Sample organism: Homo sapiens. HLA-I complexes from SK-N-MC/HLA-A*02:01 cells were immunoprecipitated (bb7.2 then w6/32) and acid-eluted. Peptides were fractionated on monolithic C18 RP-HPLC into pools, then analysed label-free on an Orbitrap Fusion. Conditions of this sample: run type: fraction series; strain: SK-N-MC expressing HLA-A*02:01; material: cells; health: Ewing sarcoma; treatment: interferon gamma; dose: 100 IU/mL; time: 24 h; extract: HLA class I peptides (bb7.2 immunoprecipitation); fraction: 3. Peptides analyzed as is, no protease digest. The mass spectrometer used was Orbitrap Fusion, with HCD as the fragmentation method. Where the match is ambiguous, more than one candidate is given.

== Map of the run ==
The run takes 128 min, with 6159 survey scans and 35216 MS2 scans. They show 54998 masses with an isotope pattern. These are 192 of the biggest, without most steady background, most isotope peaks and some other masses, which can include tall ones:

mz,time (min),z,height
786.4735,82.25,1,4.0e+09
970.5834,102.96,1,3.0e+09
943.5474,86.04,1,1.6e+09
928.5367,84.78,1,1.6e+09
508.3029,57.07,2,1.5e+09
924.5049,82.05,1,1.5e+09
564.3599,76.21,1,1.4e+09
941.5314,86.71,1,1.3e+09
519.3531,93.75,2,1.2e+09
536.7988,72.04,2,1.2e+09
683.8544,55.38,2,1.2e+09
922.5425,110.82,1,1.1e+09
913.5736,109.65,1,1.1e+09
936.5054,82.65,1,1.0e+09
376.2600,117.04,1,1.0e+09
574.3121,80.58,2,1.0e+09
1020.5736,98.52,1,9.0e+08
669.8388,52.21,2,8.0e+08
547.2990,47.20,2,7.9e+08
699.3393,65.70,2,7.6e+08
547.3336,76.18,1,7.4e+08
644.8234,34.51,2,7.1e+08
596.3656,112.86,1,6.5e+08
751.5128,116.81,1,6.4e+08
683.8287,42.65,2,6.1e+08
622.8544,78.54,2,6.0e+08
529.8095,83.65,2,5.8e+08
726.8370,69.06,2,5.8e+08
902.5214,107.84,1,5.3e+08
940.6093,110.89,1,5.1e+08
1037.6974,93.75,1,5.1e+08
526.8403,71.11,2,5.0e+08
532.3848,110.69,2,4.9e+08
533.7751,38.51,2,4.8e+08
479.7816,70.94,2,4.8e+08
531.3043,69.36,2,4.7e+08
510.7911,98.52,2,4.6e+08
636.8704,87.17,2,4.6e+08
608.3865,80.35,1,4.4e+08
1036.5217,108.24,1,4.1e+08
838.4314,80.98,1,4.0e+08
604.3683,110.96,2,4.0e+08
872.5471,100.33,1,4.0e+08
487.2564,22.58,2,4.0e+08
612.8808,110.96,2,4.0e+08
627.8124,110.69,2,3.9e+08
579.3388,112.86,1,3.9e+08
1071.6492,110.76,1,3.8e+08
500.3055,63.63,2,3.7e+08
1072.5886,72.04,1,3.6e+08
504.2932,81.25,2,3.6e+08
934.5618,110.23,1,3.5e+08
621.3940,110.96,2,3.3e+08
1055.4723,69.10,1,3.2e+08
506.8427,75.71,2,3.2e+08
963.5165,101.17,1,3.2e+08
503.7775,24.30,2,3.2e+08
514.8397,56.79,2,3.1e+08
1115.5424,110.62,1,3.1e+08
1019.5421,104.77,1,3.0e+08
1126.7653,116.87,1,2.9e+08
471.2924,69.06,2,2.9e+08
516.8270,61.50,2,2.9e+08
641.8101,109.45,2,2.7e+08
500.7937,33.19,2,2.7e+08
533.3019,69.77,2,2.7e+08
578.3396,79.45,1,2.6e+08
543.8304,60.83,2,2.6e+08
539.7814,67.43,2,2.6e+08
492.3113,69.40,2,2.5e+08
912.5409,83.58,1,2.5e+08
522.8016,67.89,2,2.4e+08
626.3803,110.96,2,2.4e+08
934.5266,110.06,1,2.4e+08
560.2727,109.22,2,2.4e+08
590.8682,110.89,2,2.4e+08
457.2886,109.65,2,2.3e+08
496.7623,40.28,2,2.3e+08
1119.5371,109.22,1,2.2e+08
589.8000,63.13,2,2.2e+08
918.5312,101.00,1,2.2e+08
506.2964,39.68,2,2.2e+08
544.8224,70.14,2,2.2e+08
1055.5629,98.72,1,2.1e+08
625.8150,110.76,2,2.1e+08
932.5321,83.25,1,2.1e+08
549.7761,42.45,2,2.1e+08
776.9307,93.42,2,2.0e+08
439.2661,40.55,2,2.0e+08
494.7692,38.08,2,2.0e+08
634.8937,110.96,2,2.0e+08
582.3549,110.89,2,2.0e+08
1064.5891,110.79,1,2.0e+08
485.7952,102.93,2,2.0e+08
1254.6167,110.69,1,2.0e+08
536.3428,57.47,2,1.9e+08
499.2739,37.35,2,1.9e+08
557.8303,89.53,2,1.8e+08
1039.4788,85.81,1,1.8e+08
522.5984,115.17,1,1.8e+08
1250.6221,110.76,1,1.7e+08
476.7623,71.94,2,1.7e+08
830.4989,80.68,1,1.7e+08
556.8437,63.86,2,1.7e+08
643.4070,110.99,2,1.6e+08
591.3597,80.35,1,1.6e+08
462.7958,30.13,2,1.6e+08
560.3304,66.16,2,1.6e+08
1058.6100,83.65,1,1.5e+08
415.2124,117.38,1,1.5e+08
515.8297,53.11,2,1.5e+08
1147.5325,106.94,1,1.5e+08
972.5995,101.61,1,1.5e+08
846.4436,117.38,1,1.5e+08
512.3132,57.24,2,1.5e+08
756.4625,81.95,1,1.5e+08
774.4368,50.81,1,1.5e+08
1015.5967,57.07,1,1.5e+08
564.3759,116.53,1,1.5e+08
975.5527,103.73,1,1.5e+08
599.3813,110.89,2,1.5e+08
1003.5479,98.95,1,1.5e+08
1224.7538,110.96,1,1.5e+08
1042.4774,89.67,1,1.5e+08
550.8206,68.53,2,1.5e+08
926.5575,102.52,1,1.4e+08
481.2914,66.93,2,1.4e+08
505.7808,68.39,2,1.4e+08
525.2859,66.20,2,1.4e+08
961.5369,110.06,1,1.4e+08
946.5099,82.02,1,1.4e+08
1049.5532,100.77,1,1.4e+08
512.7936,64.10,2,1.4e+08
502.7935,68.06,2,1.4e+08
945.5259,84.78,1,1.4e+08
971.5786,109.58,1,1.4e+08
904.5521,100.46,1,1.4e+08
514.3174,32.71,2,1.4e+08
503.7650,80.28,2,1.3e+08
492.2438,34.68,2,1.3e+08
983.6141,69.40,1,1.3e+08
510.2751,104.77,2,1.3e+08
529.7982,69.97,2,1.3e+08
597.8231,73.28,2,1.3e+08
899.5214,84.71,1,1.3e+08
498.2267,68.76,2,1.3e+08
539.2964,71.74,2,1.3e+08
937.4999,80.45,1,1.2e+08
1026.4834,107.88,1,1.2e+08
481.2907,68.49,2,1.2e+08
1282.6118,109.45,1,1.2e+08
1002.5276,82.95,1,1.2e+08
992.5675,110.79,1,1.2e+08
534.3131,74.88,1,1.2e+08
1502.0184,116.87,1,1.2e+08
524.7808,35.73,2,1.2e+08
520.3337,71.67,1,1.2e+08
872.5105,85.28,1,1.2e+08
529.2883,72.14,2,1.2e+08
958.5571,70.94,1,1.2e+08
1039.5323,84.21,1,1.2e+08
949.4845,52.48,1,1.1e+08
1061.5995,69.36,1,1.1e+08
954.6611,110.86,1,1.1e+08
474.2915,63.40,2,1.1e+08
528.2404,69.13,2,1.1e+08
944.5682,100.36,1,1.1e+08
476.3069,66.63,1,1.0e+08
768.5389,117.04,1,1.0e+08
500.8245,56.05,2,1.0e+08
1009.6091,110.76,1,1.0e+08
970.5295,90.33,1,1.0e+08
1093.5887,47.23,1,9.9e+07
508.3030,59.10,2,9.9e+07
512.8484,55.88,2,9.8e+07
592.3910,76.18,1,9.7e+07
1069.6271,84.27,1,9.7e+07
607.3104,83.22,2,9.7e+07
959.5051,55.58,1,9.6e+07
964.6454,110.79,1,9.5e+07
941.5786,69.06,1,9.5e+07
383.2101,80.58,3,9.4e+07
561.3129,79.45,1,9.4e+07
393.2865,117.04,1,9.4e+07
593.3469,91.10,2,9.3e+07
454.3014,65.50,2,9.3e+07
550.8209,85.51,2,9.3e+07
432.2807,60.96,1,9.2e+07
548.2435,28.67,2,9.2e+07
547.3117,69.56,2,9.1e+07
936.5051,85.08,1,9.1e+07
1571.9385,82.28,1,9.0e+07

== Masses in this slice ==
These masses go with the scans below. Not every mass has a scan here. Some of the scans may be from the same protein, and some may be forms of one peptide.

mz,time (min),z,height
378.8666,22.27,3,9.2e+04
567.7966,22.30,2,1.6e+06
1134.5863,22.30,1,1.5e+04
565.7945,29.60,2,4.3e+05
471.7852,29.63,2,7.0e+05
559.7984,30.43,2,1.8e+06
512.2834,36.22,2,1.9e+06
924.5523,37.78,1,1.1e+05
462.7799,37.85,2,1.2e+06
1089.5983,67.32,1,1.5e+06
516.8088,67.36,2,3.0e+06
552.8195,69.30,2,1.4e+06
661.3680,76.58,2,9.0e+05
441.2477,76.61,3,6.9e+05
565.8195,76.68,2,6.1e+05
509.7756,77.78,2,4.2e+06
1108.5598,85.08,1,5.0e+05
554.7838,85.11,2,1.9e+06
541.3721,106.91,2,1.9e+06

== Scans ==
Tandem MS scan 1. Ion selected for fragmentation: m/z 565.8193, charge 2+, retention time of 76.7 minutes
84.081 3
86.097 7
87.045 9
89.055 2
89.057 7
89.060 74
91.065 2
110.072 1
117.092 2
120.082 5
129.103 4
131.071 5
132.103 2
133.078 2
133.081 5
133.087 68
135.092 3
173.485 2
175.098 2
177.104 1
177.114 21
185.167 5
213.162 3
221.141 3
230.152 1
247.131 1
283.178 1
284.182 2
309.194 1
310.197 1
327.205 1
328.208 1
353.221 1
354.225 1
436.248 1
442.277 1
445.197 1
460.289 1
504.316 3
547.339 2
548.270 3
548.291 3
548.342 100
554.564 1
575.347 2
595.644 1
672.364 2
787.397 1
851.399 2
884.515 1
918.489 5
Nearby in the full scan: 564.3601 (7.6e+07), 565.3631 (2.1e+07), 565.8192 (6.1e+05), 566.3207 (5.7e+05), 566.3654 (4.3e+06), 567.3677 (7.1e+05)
Match: VLDDLTKVDL
Estimated confidence: 0.90
Assignments:
132.103	y1+
247.131	y2+
575.347	y5+
918.489	y8+
213.162	b2+
884.515	b8+
185.167	a2+
84.081	immonium K-NH3
86.097	immonium L/I

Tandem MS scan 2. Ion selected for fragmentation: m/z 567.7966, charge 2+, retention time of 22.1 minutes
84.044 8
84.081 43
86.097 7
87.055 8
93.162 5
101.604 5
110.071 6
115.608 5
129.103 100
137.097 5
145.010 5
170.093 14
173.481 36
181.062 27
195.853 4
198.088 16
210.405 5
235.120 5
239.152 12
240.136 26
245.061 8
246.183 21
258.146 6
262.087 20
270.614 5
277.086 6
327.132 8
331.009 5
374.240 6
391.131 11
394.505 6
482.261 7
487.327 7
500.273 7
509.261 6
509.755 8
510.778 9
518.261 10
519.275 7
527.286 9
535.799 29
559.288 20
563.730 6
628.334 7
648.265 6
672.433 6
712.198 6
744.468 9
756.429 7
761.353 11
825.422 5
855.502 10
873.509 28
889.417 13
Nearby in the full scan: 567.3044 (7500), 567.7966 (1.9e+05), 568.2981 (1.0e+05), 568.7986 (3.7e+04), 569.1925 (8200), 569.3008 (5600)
Match: NM[+15.9949]EEKIQKV
Estimated confidence: 0.99
Assignments:
246.183	y2+
374.240	y3+
487.327	y4+
744.468	y6+
873.509	y7+
510.778	y8++
262.087	b2+
391.131	b3+
648.265	b5+
761.353	b6+
889.417	b7+
509.261	b8++
855.502	y7-H2O+
198.088	b2-CH4SO+
245.061	b2-NH3+
327.132	b3-CH4SO+
87.055	a1+
535.799	precursor-CH4SO++
559.288	precursor-NH3++
500.273	int(EEKI)
84.044	immonium E-H2O
84.081	immonium K-NH3
86.097	immonium L/I

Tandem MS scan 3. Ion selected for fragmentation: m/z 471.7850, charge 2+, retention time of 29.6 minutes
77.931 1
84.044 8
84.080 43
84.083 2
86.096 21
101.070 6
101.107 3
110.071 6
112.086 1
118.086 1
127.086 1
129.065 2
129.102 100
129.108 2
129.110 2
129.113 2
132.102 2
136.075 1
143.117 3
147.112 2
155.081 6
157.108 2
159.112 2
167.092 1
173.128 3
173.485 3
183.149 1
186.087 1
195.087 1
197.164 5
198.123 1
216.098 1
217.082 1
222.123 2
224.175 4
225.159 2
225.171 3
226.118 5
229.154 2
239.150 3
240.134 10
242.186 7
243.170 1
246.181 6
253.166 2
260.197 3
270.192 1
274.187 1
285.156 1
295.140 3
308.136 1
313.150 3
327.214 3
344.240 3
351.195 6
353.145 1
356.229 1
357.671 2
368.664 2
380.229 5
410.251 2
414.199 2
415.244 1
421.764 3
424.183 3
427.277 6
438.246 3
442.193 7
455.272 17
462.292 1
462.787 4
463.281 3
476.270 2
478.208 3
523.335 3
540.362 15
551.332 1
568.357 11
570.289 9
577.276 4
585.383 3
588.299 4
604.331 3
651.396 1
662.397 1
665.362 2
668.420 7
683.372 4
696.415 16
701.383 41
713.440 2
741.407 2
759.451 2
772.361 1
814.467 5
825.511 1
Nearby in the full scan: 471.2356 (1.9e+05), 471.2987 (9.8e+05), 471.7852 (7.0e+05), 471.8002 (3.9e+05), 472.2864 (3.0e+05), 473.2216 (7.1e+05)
Match: KLPGASEKI
Estimated confidence: 0.99
Assignments:
132.102	y1+
260.197	y2+
476.270	y4+
604.331	y6+
701.383	y7+
351.195	y7++
814.467	y8+
242.186	b2+
683.372	b7+
243.170	y2-NH3+
224.175	b2-H2O+
225.159	b2-NH3+
665.362	b7-H2O+
101.107	a1+
216.098	int(GAS)
226.118	int(PGA)
313.150	int(PGAS)
442.193	int(PGASE)
570.289	int(PGASEK)
84.044	immonium E-H2O
84.080	immonium K-NH3
86.096	immonium L/I
Likely also present: RLGQIQKV [z=2] - y1+ 118.086, y2+ 246.181, b2+ 270.192, b3+ 327.214, b4+ 455.272, b5+ 568.357, b6+ 696.415

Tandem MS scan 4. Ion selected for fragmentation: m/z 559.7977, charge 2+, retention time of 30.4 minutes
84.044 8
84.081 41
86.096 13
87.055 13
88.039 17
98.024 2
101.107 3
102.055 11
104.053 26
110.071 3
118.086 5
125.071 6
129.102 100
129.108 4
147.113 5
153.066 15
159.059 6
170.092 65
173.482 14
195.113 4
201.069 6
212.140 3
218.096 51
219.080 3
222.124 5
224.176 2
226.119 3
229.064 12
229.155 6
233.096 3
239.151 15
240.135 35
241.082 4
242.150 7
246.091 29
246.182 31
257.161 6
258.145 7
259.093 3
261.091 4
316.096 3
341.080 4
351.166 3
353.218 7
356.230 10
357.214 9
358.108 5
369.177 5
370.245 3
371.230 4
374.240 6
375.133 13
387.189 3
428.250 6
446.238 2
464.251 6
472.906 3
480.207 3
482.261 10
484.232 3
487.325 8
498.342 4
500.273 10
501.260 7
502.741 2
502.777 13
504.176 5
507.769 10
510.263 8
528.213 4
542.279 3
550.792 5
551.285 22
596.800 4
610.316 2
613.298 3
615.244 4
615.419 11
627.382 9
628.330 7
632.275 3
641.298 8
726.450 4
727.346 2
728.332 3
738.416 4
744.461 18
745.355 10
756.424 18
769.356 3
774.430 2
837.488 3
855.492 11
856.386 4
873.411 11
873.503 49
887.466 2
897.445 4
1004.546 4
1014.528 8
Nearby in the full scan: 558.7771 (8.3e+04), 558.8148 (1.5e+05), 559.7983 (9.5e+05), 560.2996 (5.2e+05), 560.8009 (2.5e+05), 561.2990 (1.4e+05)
Compared with scan 2, the neutral mass is about 16.00 Da lighter. Recurring here: that scan's y2+, y3+, y4+, y6+ and y7+. Shifted by that mass: scan 2's b2+ to 246.091, b3+ to 375.133, b5+ to 632.275, b6+ to 745.355, b7+ to 873.411.
Match: NMEEKIQKV
Estimated confidence: 0.99
Assignments:
118.086	y1+
246.182	y2+
374.240	y3+
487.325	y4+
615.419	y5+
744.461	y6+
873.503	y7+
1004.546	y8+
502.777	y8++
246.091	b2+
375.133	b3+
504.176	b4+
632.275	b5+
745.355	b6+
873.411	b7+
501.260	b8++
229.155	y2-NH3+
356.230	y3-H2O+
357.214	y3-NH3+
726.450	y6-H2O+
855.492	y7-H2O+
428.250	y7-H2O++
229.064	b2-NH3+
358.108	b3-NH3+
615.244	b5-NH3+
727.346	b6-H2O+
728.332	b6-NH3+
856.386	b7-NH3+
87.055	a1+
218.096	a2+
550.792	precursor-H2O++
551.285	precursor-NH3++
233.096	int(ME-CO)
240.135	int(EK-H2O)
241.082	int(EE-H2O)
242.150	int(IQ)
257.161	int(QK)
258.145	int(EK)
259.093	int(EE)
261.091	int(ME)
353.218	int(EKI-H2O)
369.177	int(EEK-H2O)
370.245	int(KIQ)
371.230	int(EKI)
387.189	int(EEK)
498.342	int(KIQK)
500.273	int(EEKI)
84.044	immonium E-H2O
84.081	immonium K-NH3
86.096	immonium L/I
101.107	immonium K
102.055	immonium E
104.053	immonium M

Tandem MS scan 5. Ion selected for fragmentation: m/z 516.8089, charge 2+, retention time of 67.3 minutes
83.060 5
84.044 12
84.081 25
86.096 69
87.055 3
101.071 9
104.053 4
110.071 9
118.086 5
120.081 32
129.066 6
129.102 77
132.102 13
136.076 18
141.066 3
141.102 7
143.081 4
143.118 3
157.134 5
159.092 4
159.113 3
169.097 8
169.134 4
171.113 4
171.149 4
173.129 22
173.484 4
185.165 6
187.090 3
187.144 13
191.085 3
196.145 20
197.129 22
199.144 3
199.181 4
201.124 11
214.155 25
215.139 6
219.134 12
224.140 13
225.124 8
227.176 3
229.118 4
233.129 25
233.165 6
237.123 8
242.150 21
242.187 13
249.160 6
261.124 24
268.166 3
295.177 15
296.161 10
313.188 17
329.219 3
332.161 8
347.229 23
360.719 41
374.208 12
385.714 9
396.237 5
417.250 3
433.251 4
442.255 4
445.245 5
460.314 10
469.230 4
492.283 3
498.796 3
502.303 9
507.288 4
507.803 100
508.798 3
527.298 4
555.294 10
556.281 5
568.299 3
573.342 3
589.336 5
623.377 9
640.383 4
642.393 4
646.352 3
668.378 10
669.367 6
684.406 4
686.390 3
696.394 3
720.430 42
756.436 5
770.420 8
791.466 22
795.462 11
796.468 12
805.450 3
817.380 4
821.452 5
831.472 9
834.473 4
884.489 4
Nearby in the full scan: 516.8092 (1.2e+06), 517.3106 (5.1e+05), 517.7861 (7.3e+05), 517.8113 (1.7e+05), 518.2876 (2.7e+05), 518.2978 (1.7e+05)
Match: QLAPYLKSL
Estimated confidence: 0.99
Assignments:
132.102	y1+
219.134	y2+
347.229	y3+
460.314	y4+
623.377	y5+
720.430	y6+
360.719	y6++
791.466	y7+
396.237	y7++
242.150	b2+
313.188	b3+
686.390	b6+
201.124	y2-H2O+
329.219	y3-H2O+
224.140	b2-H2O+
225.124	b2-NH3+
295.177	b3-H2O+
296.161	b3-NH3+
555.294	b5-H2O+
556.281	b5-NH3+
668.378	b6-H2O+
669.367	b6-NH3+
796.468	b7-H2O+
884.489	b8-NH3+
442.255	b8-H2O++
101.071	a1+
214.155	a2+
507.803	precursor-H2O++
141.102	int(AP-CO)
169.097	int(AP)
233.129	int(PY-CO)
242.187	int(LK)
261.124	int(PY)
332.161	int(APY)
374.208	int(PYL)
445.245	int(LAPY)
492.283	int(YLKS)
502.303	int(PYLK)
589.336	int(PYLKS)
84.044	immonium Q-NH3
84.081	immonium K-NH3
86.096	immonium L/I
136.076	immonium Y

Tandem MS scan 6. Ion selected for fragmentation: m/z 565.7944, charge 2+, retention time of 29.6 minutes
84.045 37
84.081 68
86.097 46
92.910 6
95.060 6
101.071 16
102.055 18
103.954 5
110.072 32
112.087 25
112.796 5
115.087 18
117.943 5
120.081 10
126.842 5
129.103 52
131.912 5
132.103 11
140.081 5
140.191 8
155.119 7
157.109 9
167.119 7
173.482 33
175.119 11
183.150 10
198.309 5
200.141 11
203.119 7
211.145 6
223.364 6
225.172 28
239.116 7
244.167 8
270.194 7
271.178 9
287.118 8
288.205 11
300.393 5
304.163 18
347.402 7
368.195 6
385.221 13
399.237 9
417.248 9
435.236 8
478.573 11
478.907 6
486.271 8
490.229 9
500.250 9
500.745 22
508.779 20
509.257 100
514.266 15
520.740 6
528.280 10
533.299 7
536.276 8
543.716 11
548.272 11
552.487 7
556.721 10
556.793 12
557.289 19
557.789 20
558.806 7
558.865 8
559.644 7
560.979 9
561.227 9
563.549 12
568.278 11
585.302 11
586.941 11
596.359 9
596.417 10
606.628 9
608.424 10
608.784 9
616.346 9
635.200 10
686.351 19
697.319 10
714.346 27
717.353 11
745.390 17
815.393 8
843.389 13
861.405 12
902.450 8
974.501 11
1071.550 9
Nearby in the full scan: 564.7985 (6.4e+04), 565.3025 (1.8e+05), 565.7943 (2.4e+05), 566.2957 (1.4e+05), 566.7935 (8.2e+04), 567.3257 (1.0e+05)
Match: RLEEGEERL
Estimated confidence: 0.99
Assignments:
132.103	y1+
288.205	y2+
417.248	y3+
861.405	y7+
270.194	b2+
399.237	b3+
528.280	b4+
585.302	b5+
714.346	b6+
843.389	b7+
500.250	b8++
271.178	y2-NH3+
568.278	b5-NH3+
697.319	b6-NH3+
686.351	a6+
815.393	a7+
556.793	precursor-H2O++
557.289	precursor-NH3++
84.045	immonium E-H2O
86.097	immonium L/I
102.055	immonium E
112.087	immonium R-NH3
557.789	precursor-NH3++ isotope

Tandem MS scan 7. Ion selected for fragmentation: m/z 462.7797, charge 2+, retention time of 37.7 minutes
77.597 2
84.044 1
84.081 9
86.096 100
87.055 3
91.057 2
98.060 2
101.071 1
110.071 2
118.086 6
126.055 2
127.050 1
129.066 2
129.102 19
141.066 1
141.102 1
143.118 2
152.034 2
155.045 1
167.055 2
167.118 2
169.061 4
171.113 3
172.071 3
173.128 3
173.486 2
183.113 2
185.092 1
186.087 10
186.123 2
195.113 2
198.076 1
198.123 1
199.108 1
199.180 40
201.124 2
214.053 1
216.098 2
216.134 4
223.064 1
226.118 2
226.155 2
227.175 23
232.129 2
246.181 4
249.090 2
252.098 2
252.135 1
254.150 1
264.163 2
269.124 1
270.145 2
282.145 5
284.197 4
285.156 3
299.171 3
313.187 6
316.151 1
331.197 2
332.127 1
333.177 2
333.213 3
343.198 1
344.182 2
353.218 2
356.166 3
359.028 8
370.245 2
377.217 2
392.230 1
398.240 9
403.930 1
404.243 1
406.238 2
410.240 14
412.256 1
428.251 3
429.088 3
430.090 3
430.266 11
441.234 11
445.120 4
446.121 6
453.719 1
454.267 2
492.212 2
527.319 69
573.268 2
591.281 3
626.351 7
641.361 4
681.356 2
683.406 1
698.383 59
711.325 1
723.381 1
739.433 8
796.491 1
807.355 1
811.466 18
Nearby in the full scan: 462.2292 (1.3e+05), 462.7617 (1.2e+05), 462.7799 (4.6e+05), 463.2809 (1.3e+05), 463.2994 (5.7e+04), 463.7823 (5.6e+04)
Match: ILGNPPSKV
Estimated confidence: 0.99
Assignments:
118.086	y1+
246.181	y2+
333.213	y3+
430.266	y4+
527.319	y5+
264.163	y5++
641.361	y6+
698.383	y7+
811.466	y8+
406.238	y8++
227.175	b2+
284.197	b3+
398.240	b4+
404.243	b8++
412.256	y4-H2O+
681.356	y7-NH3+
199.180	a2+
370.245	a4+
454.267	precursor-NH3++
143.118	int(LG-CO)
167.118	int(PP-CO)
171.113	int(LG)
172.071	int(GN)
185.092	int(PS)
195.113	int(PP)
198.123	int(SK-H2O)
216.134	int(SK)
269.124	int(GNP)
282.145	int(PPS)
285.156	int(LGN)
313.187	int(PSK)
410.240	int(PPSK)
84.081	immonium K-NH3
86.096	immonium L/I
87.055	immonium N

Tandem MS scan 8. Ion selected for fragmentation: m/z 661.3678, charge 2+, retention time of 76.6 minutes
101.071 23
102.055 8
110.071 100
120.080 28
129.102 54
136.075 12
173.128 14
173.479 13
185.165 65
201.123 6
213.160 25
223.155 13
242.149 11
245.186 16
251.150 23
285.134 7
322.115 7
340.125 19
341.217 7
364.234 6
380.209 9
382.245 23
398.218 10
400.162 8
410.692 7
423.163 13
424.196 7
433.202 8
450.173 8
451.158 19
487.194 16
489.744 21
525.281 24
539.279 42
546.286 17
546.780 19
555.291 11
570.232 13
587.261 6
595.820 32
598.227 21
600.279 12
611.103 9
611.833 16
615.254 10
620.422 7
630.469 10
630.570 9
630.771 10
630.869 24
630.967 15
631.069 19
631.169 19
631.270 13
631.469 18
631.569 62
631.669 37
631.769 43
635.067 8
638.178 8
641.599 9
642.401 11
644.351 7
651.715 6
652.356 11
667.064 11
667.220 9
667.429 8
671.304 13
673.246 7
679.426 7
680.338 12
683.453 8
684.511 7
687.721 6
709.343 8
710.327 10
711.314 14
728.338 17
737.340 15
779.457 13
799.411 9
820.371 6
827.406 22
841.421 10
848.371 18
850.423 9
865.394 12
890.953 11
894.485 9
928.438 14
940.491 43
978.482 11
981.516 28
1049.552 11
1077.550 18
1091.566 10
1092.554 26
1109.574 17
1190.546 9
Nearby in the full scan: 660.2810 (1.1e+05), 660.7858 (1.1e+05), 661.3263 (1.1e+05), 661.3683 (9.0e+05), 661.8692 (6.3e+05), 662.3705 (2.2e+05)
Match: VLQSDHFLHLL
Estimated confidence: 0.99
Assignments:
245.186	y2+
382.245	y3+
642.401	y5+
779.457	y6+
894.485	y7+
981.516	y8+
1109.574	y9+
555.291	y9++
611.833	y10++
213.160	b2+
341.217	b3+
680.338	b6+
827.406	b7+
940.491	b8+
1077.550	b9+
539.279	b9++
595.820	b10++
364.234	y3-H2O+
1091.566	y9-H2O+
1092.554	y9-NH3+
546.286	y9-H2O++
546.780	y9-NH3++
185.165	a2+
799.411	a7+
1049.552	a9+
652.356	precursor-H2O++
322.115	int(SDH-H2O)
340.125	int(SDH)
398.218	int(HFL)
400.162	int(DHF)
487.194	int(SDHF)
101.071	immonium Q
110.071	immonium H
120.080	immonium F

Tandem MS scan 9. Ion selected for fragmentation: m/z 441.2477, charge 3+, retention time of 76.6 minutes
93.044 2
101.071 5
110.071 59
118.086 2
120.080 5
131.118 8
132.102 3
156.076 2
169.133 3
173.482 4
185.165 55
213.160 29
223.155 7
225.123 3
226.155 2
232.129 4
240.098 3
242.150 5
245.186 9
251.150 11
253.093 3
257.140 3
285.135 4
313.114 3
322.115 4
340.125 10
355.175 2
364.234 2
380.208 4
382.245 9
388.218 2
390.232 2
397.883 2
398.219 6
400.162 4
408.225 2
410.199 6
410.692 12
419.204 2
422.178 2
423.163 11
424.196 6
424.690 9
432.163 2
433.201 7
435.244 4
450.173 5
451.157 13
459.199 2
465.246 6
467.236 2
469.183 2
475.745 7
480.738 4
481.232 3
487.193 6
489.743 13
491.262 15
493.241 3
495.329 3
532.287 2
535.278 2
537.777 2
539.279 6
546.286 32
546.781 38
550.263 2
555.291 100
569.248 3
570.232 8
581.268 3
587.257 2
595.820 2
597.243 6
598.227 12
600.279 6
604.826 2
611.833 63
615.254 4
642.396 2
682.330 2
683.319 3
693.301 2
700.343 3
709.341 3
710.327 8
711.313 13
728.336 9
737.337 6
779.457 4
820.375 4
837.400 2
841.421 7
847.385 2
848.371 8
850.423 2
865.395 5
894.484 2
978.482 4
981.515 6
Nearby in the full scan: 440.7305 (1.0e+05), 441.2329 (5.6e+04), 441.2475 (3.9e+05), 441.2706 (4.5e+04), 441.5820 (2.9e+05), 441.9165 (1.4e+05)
Same neutral mass as scan 8, in a different charge state and at about the same time. Shared peaks include scan 8's y2+, y3+, y5+, y6+, y7+, y8+, y9++ and y10++.
Match: VLQSDHFLHLL
Estimated confidence: 0.99
Assignments:
132.102	y1+
245.186	y2+
382.245	y3+
495.329	y4+
642.396	y5+
779.457	y6+
390.232	y6++
894.484	y7+
981.515	y8+
491.262	y8++
555.291	y9++
611.833	y10++
408.225	y10+++
213.160	b2+
539.279	b9++
595.820	b10++
364.234	y3-H2O+
546.286	y9-H2O++
546.781	y9-NH3++
185.165	a2+
435.244	precursor-H2O+++
223.155	int(LH-CO)
242.150	int(LQ)
251.150	int(LH)
253.093	int(DH)
257.140	int(HF-CO)
285.135	int(HF)
322.115	int(SDH-H2O)
340.125	int(SDH)
398.219	int(HFL)
400.162	int(DHF)
487.193	int(SDHF)
535.278	int(HFLH)
101.071	immonium Q
110.071	immonium H
120.080	immonium F

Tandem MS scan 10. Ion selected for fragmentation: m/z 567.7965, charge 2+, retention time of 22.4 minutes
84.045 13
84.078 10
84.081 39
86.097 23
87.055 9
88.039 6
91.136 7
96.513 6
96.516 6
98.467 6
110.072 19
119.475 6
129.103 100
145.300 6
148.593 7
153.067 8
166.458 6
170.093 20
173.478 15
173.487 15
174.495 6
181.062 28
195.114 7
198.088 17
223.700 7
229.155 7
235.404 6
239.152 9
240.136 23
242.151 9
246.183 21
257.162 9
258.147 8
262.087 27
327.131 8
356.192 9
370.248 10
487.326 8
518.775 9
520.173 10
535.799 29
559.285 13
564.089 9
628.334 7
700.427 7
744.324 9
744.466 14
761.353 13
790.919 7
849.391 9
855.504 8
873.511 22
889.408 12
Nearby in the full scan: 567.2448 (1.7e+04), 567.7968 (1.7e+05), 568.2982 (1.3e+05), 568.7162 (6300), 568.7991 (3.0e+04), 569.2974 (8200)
Same precursor as scan 2 and at about the same time. Shared peaks include scan 2's b2+, b6+, b7+, y2+, y4+, y6+ and y7+.
Match: NM[+15.9949]EEKIQKV
Estimated confidence: 0.99
Assignments:
246.183	y2+
487.326	y4+
744.466	y6+
873.511	y7+
262.087	b2+
520.173	b4+
761.353	b6+
889.408	b7+
229.155	y2-NH3+
855.504	y7-H2O+
198.088	b2-CH4SO+
327.131	b3-CH4SO+
744.324	b6-NH3+
87.055	a1+
535.799	precursor-CH4SO++
559.285	precursor-NH3++
370.248	int(KIQ)
84.045	immonium E-H2O
84.081	immonium K-NH3
86.097	immonium L/I

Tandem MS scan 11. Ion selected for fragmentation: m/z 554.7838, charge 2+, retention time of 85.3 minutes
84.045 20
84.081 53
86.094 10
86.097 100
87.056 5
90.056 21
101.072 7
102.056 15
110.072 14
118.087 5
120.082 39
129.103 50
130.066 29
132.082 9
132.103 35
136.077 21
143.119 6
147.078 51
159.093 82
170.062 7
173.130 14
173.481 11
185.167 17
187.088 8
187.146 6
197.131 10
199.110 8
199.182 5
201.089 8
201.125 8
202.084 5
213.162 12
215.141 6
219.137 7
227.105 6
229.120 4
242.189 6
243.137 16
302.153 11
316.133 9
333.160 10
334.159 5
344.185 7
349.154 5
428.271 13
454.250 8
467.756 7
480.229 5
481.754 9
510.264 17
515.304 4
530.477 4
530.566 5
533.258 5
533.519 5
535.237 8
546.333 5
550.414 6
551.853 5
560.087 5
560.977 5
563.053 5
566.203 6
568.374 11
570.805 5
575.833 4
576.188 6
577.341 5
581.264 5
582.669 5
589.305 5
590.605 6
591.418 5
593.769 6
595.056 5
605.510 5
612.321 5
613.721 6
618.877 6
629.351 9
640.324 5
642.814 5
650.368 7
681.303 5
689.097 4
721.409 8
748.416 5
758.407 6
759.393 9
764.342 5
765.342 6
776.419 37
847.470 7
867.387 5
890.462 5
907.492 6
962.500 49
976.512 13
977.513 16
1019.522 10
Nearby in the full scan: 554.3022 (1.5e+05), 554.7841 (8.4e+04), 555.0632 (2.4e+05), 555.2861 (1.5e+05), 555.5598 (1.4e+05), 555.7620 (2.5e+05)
Match: KLWSNFWGA
Estimated confidence: 0.99
Assignments:
90.056	y1+
147.078	y2+
333.160	y3+
480.229	y4+
681.303	y6+
867.387	y7+
242.189	b2+
428.271	b3+
515.304	b4+
629.351	b5+
776.419	b6+
962.500	b7+
481.754	b7++
1019.522	b8+
510.264	b8++
612.321	b5-NH3+
758.407	b6-H2O+
759.393	b6-NH3+
202.084	int(SN)
334.159	int(FW)
349.154	int(SNF)
535.237	int(WSNF)
84.081	immonium K-NH3
86.097	immonium L/I
87.056	immonium N
120.082	immonium F
159.093	immonium W
Likely also present: SLWAGNPLHL [z=2] - y1+ 132.103, b2+ 201.125, y6+ 650.368, y7+ 721.409, y8+ 907.492, b9+ 976.512

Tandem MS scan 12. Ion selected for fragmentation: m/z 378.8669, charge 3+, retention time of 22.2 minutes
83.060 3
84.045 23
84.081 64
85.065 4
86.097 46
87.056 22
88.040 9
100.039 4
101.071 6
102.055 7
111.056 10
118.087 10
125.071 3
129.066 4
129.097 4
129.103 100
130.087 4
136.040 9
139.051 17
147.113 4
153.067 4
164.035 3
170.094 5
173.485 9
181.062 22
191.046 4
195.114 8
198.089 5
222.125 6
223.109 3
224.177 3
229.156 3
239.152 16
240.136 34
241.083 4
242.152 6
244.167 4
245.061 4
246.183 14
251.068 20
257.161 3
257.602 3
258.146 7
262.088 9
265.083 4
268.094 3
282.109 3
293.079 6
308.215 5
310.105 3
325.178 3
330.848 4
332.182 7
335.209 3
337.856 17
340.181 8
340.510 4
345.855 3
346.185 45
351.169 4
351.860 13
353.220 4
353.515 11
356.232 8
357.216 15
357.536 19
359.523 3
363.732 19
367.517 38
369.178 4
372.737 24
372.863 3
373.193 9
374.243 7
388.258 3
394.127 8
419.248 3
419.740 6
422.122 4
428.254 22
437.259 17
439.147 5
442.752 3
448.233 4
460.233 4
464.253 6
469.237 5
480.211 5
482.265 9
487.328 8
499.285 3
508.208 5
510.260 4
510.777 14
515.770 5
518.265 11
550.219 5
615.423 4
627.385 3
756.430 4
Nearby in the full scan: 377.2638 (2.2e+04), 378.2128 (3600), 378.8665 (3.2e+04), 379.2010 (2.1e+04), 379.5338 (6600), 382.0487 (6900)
Same neutral mass as scan 2, at another charge and at about the same time. Recurring here: that scan's b2+, y2+, y3+, y4+ and y8++.
Match: NM[+15.9949]EEKIQKV
Estimated confidence: 0.99
Assignments:
118.087	y1+
246.183	y2+
374.243	y3+
487.328	y4+
244.167	y4++
615.423	y5+
308.215	y5++
372.737	y6++
437.259	y7++
510.777	y8++
262.088	b2+
229.156	y2-NH3+
356.232	y3-H2O+
357.216	y3-NH3+
363.732	y6-H2O++
428.254	y7-H2O++
198.089	b2-CH4SO+
245.061	b2-NH3+
87.056	a1+
357.536	precursor-CH4SO+++
372.863	precursor-H2O+++
373.193	precursor-NH3+++
84.045	immonium E-H2O
84.081	immonium K-NH3
86.097	immonium L/I
101.071	immonium Q
102.055	immonium E

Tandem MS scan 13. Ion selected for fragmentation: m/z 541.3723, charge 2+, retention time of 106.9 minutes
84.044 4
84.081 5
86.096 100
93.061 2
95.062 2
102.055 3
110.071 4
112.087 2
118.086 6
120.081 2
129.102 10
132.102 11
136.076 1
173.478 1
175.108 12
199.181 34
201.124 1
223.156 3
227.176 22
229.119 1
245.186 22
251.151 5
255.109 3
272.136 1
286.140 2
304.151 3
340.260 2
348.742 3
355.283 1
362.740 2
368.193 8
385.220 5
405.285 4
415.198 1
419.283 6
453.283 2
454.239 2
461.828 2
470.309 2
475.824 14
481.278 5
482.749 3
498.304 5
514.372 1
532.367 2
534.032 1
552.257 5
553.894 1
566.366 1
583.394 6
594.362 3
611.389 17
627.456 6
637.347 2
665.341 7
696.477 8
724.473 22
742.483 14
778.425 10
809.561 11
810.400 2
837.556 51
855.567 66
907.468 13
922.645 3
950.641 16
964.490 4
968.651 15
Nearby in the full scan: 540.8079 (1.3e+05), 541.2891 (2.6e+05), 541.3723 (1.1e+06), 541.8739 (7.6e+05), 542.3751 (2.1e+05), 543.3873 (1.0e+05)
Match: LLIDLIRLL
Estimated confidence: 0.80
Close rivals: LLIDLRILL 0.15
The peaks leave doubt about the order of one residue pair.
Assignments (first sequence):
132.102	y1+
245.186	y2+
514.372	y4+
627.456	y5+
742.483	y6+
855.567	y7+
968.651	y8+
227.176	b2+
340.260	b3+
837.556	b7+
419.283	b7++
950.641	b8+
475.824	b8++
724.473	y6-H2O+
362.740	y6-H2O++
199.181	a2+
809.561	a7+
922.645	a8+
532.367	precursor-H2O++
201.124	int(ID-CO)
229.119	int(ID)
498.304	int(DLIR)
86.096	immonium L/I
112.087	immonium R-NH3

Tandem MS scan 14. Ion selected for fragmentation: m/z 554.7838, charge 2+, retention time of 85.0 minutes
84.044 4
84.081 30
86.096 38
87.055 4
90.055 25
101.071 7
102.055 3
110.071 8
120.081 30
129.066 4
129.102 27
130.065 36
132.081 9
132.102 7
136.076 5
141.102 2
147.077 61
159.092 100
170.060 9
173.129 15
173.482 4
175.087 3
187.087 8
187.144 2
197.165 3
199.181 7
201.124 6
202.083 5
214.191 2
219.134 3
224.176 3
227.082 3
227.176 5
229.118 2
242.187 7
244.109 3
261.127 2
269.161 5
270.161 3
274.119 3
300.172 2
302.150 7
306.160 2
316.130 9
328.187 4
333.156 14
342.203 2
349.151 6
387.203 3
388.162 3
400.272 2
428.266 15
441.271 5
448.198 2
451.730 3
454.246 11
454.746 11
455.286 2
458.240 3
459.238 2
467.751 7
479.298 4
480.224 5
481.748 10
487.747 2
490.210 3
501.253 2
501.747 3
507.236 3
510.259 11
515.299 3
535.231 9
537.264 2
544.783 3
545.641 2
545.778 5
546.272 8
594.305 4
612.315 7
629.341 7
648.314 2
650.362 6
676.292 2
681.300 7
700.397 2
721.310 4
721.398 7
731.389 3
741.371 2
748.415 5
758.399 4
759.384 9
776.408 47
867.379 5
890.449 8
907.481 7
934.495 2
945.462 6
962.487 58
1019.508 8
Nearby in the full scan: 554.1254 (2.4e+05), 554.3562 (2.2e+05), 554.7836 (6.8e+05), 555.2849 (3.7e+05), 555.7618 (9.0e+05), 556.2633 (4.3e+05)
The same precursor as scan 11 and at about the same time. Shared peaks include that scan's b8+, b8++, y1+, y2+, y3+, y4+, y6+ and y7+.
Match: KLWSNFWGA
Estimated confidence: 0.99
Assignments:
90.055	y1+
147.077	y2+
333.156	y3+
480.224	y4+
681.300	y6+
867.379	y7+
242.187	b2+
428.266	b3+
515.299	b4+
629.341	b5+
776.408	b6+
962.487	b7+
481.748	b7++
1019.508	b8+
510.259	b8++
129.066	y2-H2O+
224.176	b2-H2O+
612.315	b5-NH3+
758.399	b6-H2O+
759.384	b6-NH3+
945.462	b7-NH3+
501.253	b8-H2O++
501.747	b8-NH3++
214.191	a2+
400.272	a3+
748.415	a6+
934.495	a7+
545.778	precursor-H2O++
546.272	precursor-NH3++
202.083	int(SN)
244.109	int(WG)
274.119	int(WS)
300.172	int(LW)
349.151	int(SNF)
388.162	int(WSN)
448.198	int(NFW)
535.231	int(WSNF)
84.081	immonium K-NH3
86.096	immonium L/I
87.055	immonium N
120.081	immonium F
159.092	immonium W
Likely also present: SLWAGNPLHL [z=2] - y1+ 132.102, b2+ 201.124, y2+ 269.161, b3+ 387.203, b4+ 458.240, y4+ 479.298, y6+ 650.362, y7+ 721.398, y8+ 907.481

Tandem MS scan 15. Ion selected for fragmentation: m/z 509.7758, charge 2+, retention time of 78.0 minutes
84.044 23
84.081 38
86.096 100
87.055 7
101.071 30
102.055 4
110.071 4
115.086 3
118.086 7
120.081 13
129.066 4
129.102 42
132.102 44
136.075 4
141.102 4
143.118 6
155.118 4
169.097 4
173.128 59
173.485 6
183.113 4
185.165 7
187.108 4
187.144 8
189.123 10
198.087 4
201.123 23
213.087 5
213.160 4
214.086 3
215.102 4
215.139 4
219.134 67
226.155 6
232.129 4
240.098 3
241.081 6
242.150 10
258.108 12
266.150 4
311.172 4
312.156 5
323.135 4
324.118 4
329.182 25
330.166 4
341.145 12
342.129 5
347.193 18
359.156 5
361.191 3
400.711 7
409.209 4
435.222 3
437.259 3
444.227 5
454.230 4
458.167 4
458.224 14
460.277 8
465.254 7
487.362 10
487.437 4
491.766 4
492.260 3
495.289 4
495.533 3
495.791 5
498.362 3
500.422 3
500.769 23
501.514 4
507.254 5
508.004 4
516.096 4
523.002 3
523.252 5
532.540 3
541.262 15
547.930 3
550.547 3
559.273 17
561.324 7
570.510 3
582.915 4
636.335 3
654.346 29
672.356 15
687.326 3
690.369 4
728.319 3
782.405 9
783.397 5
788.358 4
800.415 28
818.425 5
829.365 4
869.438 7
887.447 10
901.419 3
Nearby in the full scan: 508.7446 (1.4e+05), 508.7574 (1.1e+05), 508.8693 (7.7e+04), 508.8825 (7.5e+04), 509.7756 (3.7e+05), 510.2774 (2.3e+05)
Match: SLQETIQSL
Estimated confidence: 0.99
Assignments:
132.102	y1+
219.134	y2+
347.193	y3+
460.277	y4+
561.324	y5+
690.369	y6+
818.425	y7+
201.123	b2+
329.182	b3+
458.224	b4+
559.273	b5+
672.356	b6+
800.415	b7+
887.447	b8+
330.166	y3-NH3+
183.113	b2-H2O+
311.172	b3-H2O+
312.156	b3-NH3+
541.262	b5-H2O+
654.346	b6-H2O+
782.405	b7-H2O+
869.438	b8-H2O+
173.128	a2+
500.769	precursor-H2O++
187.144	int(TI-CO)
215.139	int(TI)
240.098	int(QE-H2O)
242.150	int(LQ)
258.108	int(QE)
341.145	int(QET-H2O)
359.156	int(QET)
84.044	immonium E-H2O
86.096	immonium L/I
101.071	immonium Q
102.055	immonium E

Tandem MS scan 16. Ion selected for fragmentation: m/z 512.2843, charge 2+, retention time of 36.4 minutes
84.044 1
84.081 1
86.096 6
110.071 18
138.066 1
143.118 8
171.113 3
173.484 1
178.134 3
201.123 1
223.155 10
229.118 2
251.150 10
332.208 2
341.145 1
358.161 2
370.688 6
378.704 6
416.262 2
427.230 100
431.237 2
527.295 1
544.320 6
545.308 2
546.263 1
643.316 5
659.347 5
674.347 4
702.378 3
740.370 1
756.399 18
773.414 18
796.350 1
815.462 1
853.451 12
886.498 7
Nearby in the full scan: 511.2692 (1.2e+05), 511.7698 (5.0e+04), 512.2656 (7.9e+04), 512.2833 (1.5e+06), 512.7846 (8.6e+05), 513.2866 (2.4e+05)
Match: HLVEEVARA
Estimated confidence: 0.99
Assignments:
416.262	y4+
545.308	y5+
674.347	y6+
773.414	y7+
886.498	y8+
251.150	b2+
527.295	y5-H2O+
332.208	b3-H2O+
223.155	a2+
358.161	int(VEE)
84.044	immonium E-H2O
86.096	immonium L/I
110.071	immonium H
Likely also present: GIPPDQQRL [z=2] - b2+ 171.113, y4+ 544.320, y5+ 659.347, y6+ 756.399, y7+ 853.451

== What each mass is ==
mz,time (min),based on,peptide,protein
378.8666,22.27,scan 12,NM[+15.9949]EEKIQKV,HAUS6
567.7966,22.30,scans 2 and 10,NM[+15.9949]EEKIQKV,HAUS6
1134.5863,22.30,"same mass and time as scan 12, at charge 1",NM[+15.9949]EEKIQKV,HAUS6
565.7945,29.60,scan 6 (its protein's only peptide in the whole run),RLEEGEERL,DAB2IP (rests on one peptide)
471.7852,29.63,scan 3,KLPGASEKI,NOL9
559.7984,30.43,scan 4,NMEEKIQKV,HAUS6
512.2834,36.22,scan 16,HLVEEVARA,HAUS6
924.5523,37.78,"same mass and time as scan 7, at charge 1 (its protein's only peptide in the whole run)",ILGNPPSKV,PNO1 (rests on one peptide)
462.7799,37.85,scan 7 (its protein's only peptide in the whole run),ILGNPPSKV,PNO1 (rests on one peptide)
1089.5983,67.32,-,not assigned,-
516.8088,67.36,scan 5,QLAPYLKSL,LTN1
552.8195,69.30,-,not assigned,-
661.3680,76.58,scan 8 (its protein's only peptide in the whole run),VLQSDHFLHLL,IQCB1 (rests on one peptide)
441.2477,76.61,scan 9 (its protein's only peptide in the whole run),VLQSDHFLHLL,IQCB1 (rests on one peptide)
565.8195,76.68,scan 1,VLDDLTKVDL,LTN1
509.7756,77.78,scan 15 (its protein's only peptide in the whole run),SLQETIQSL,TMEM214 (rests on one peptide)
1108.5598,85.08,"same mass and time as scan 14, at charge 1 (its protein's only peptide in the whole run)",KLWSNFWGA,PLOD2 (or a close relative) (rests on one peptide)
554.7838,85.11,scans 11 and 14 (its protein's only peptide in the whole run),KLWSNFWGA,PLOD2 (or a close relative) (rests on one peptide)
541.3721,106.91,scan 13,LLIDLIRLL (uncertain),"NOL9, if the peptide is right"

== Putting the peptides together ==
- Scans 1 and 5: 2 peptides of E3 ubiquitin-protein ligase listerin (LTN1, O94822). These scans cover residues 139-147 and 701-710 of its 1766 residues.
- Scans 2, 4, 10, 12 and 16: 2 peptides of HAUS augmin-like complex subunit 6 (HAUS6, Q7Z4H7). These scans cover residues 226-234 and 539-547 of its 955 residues.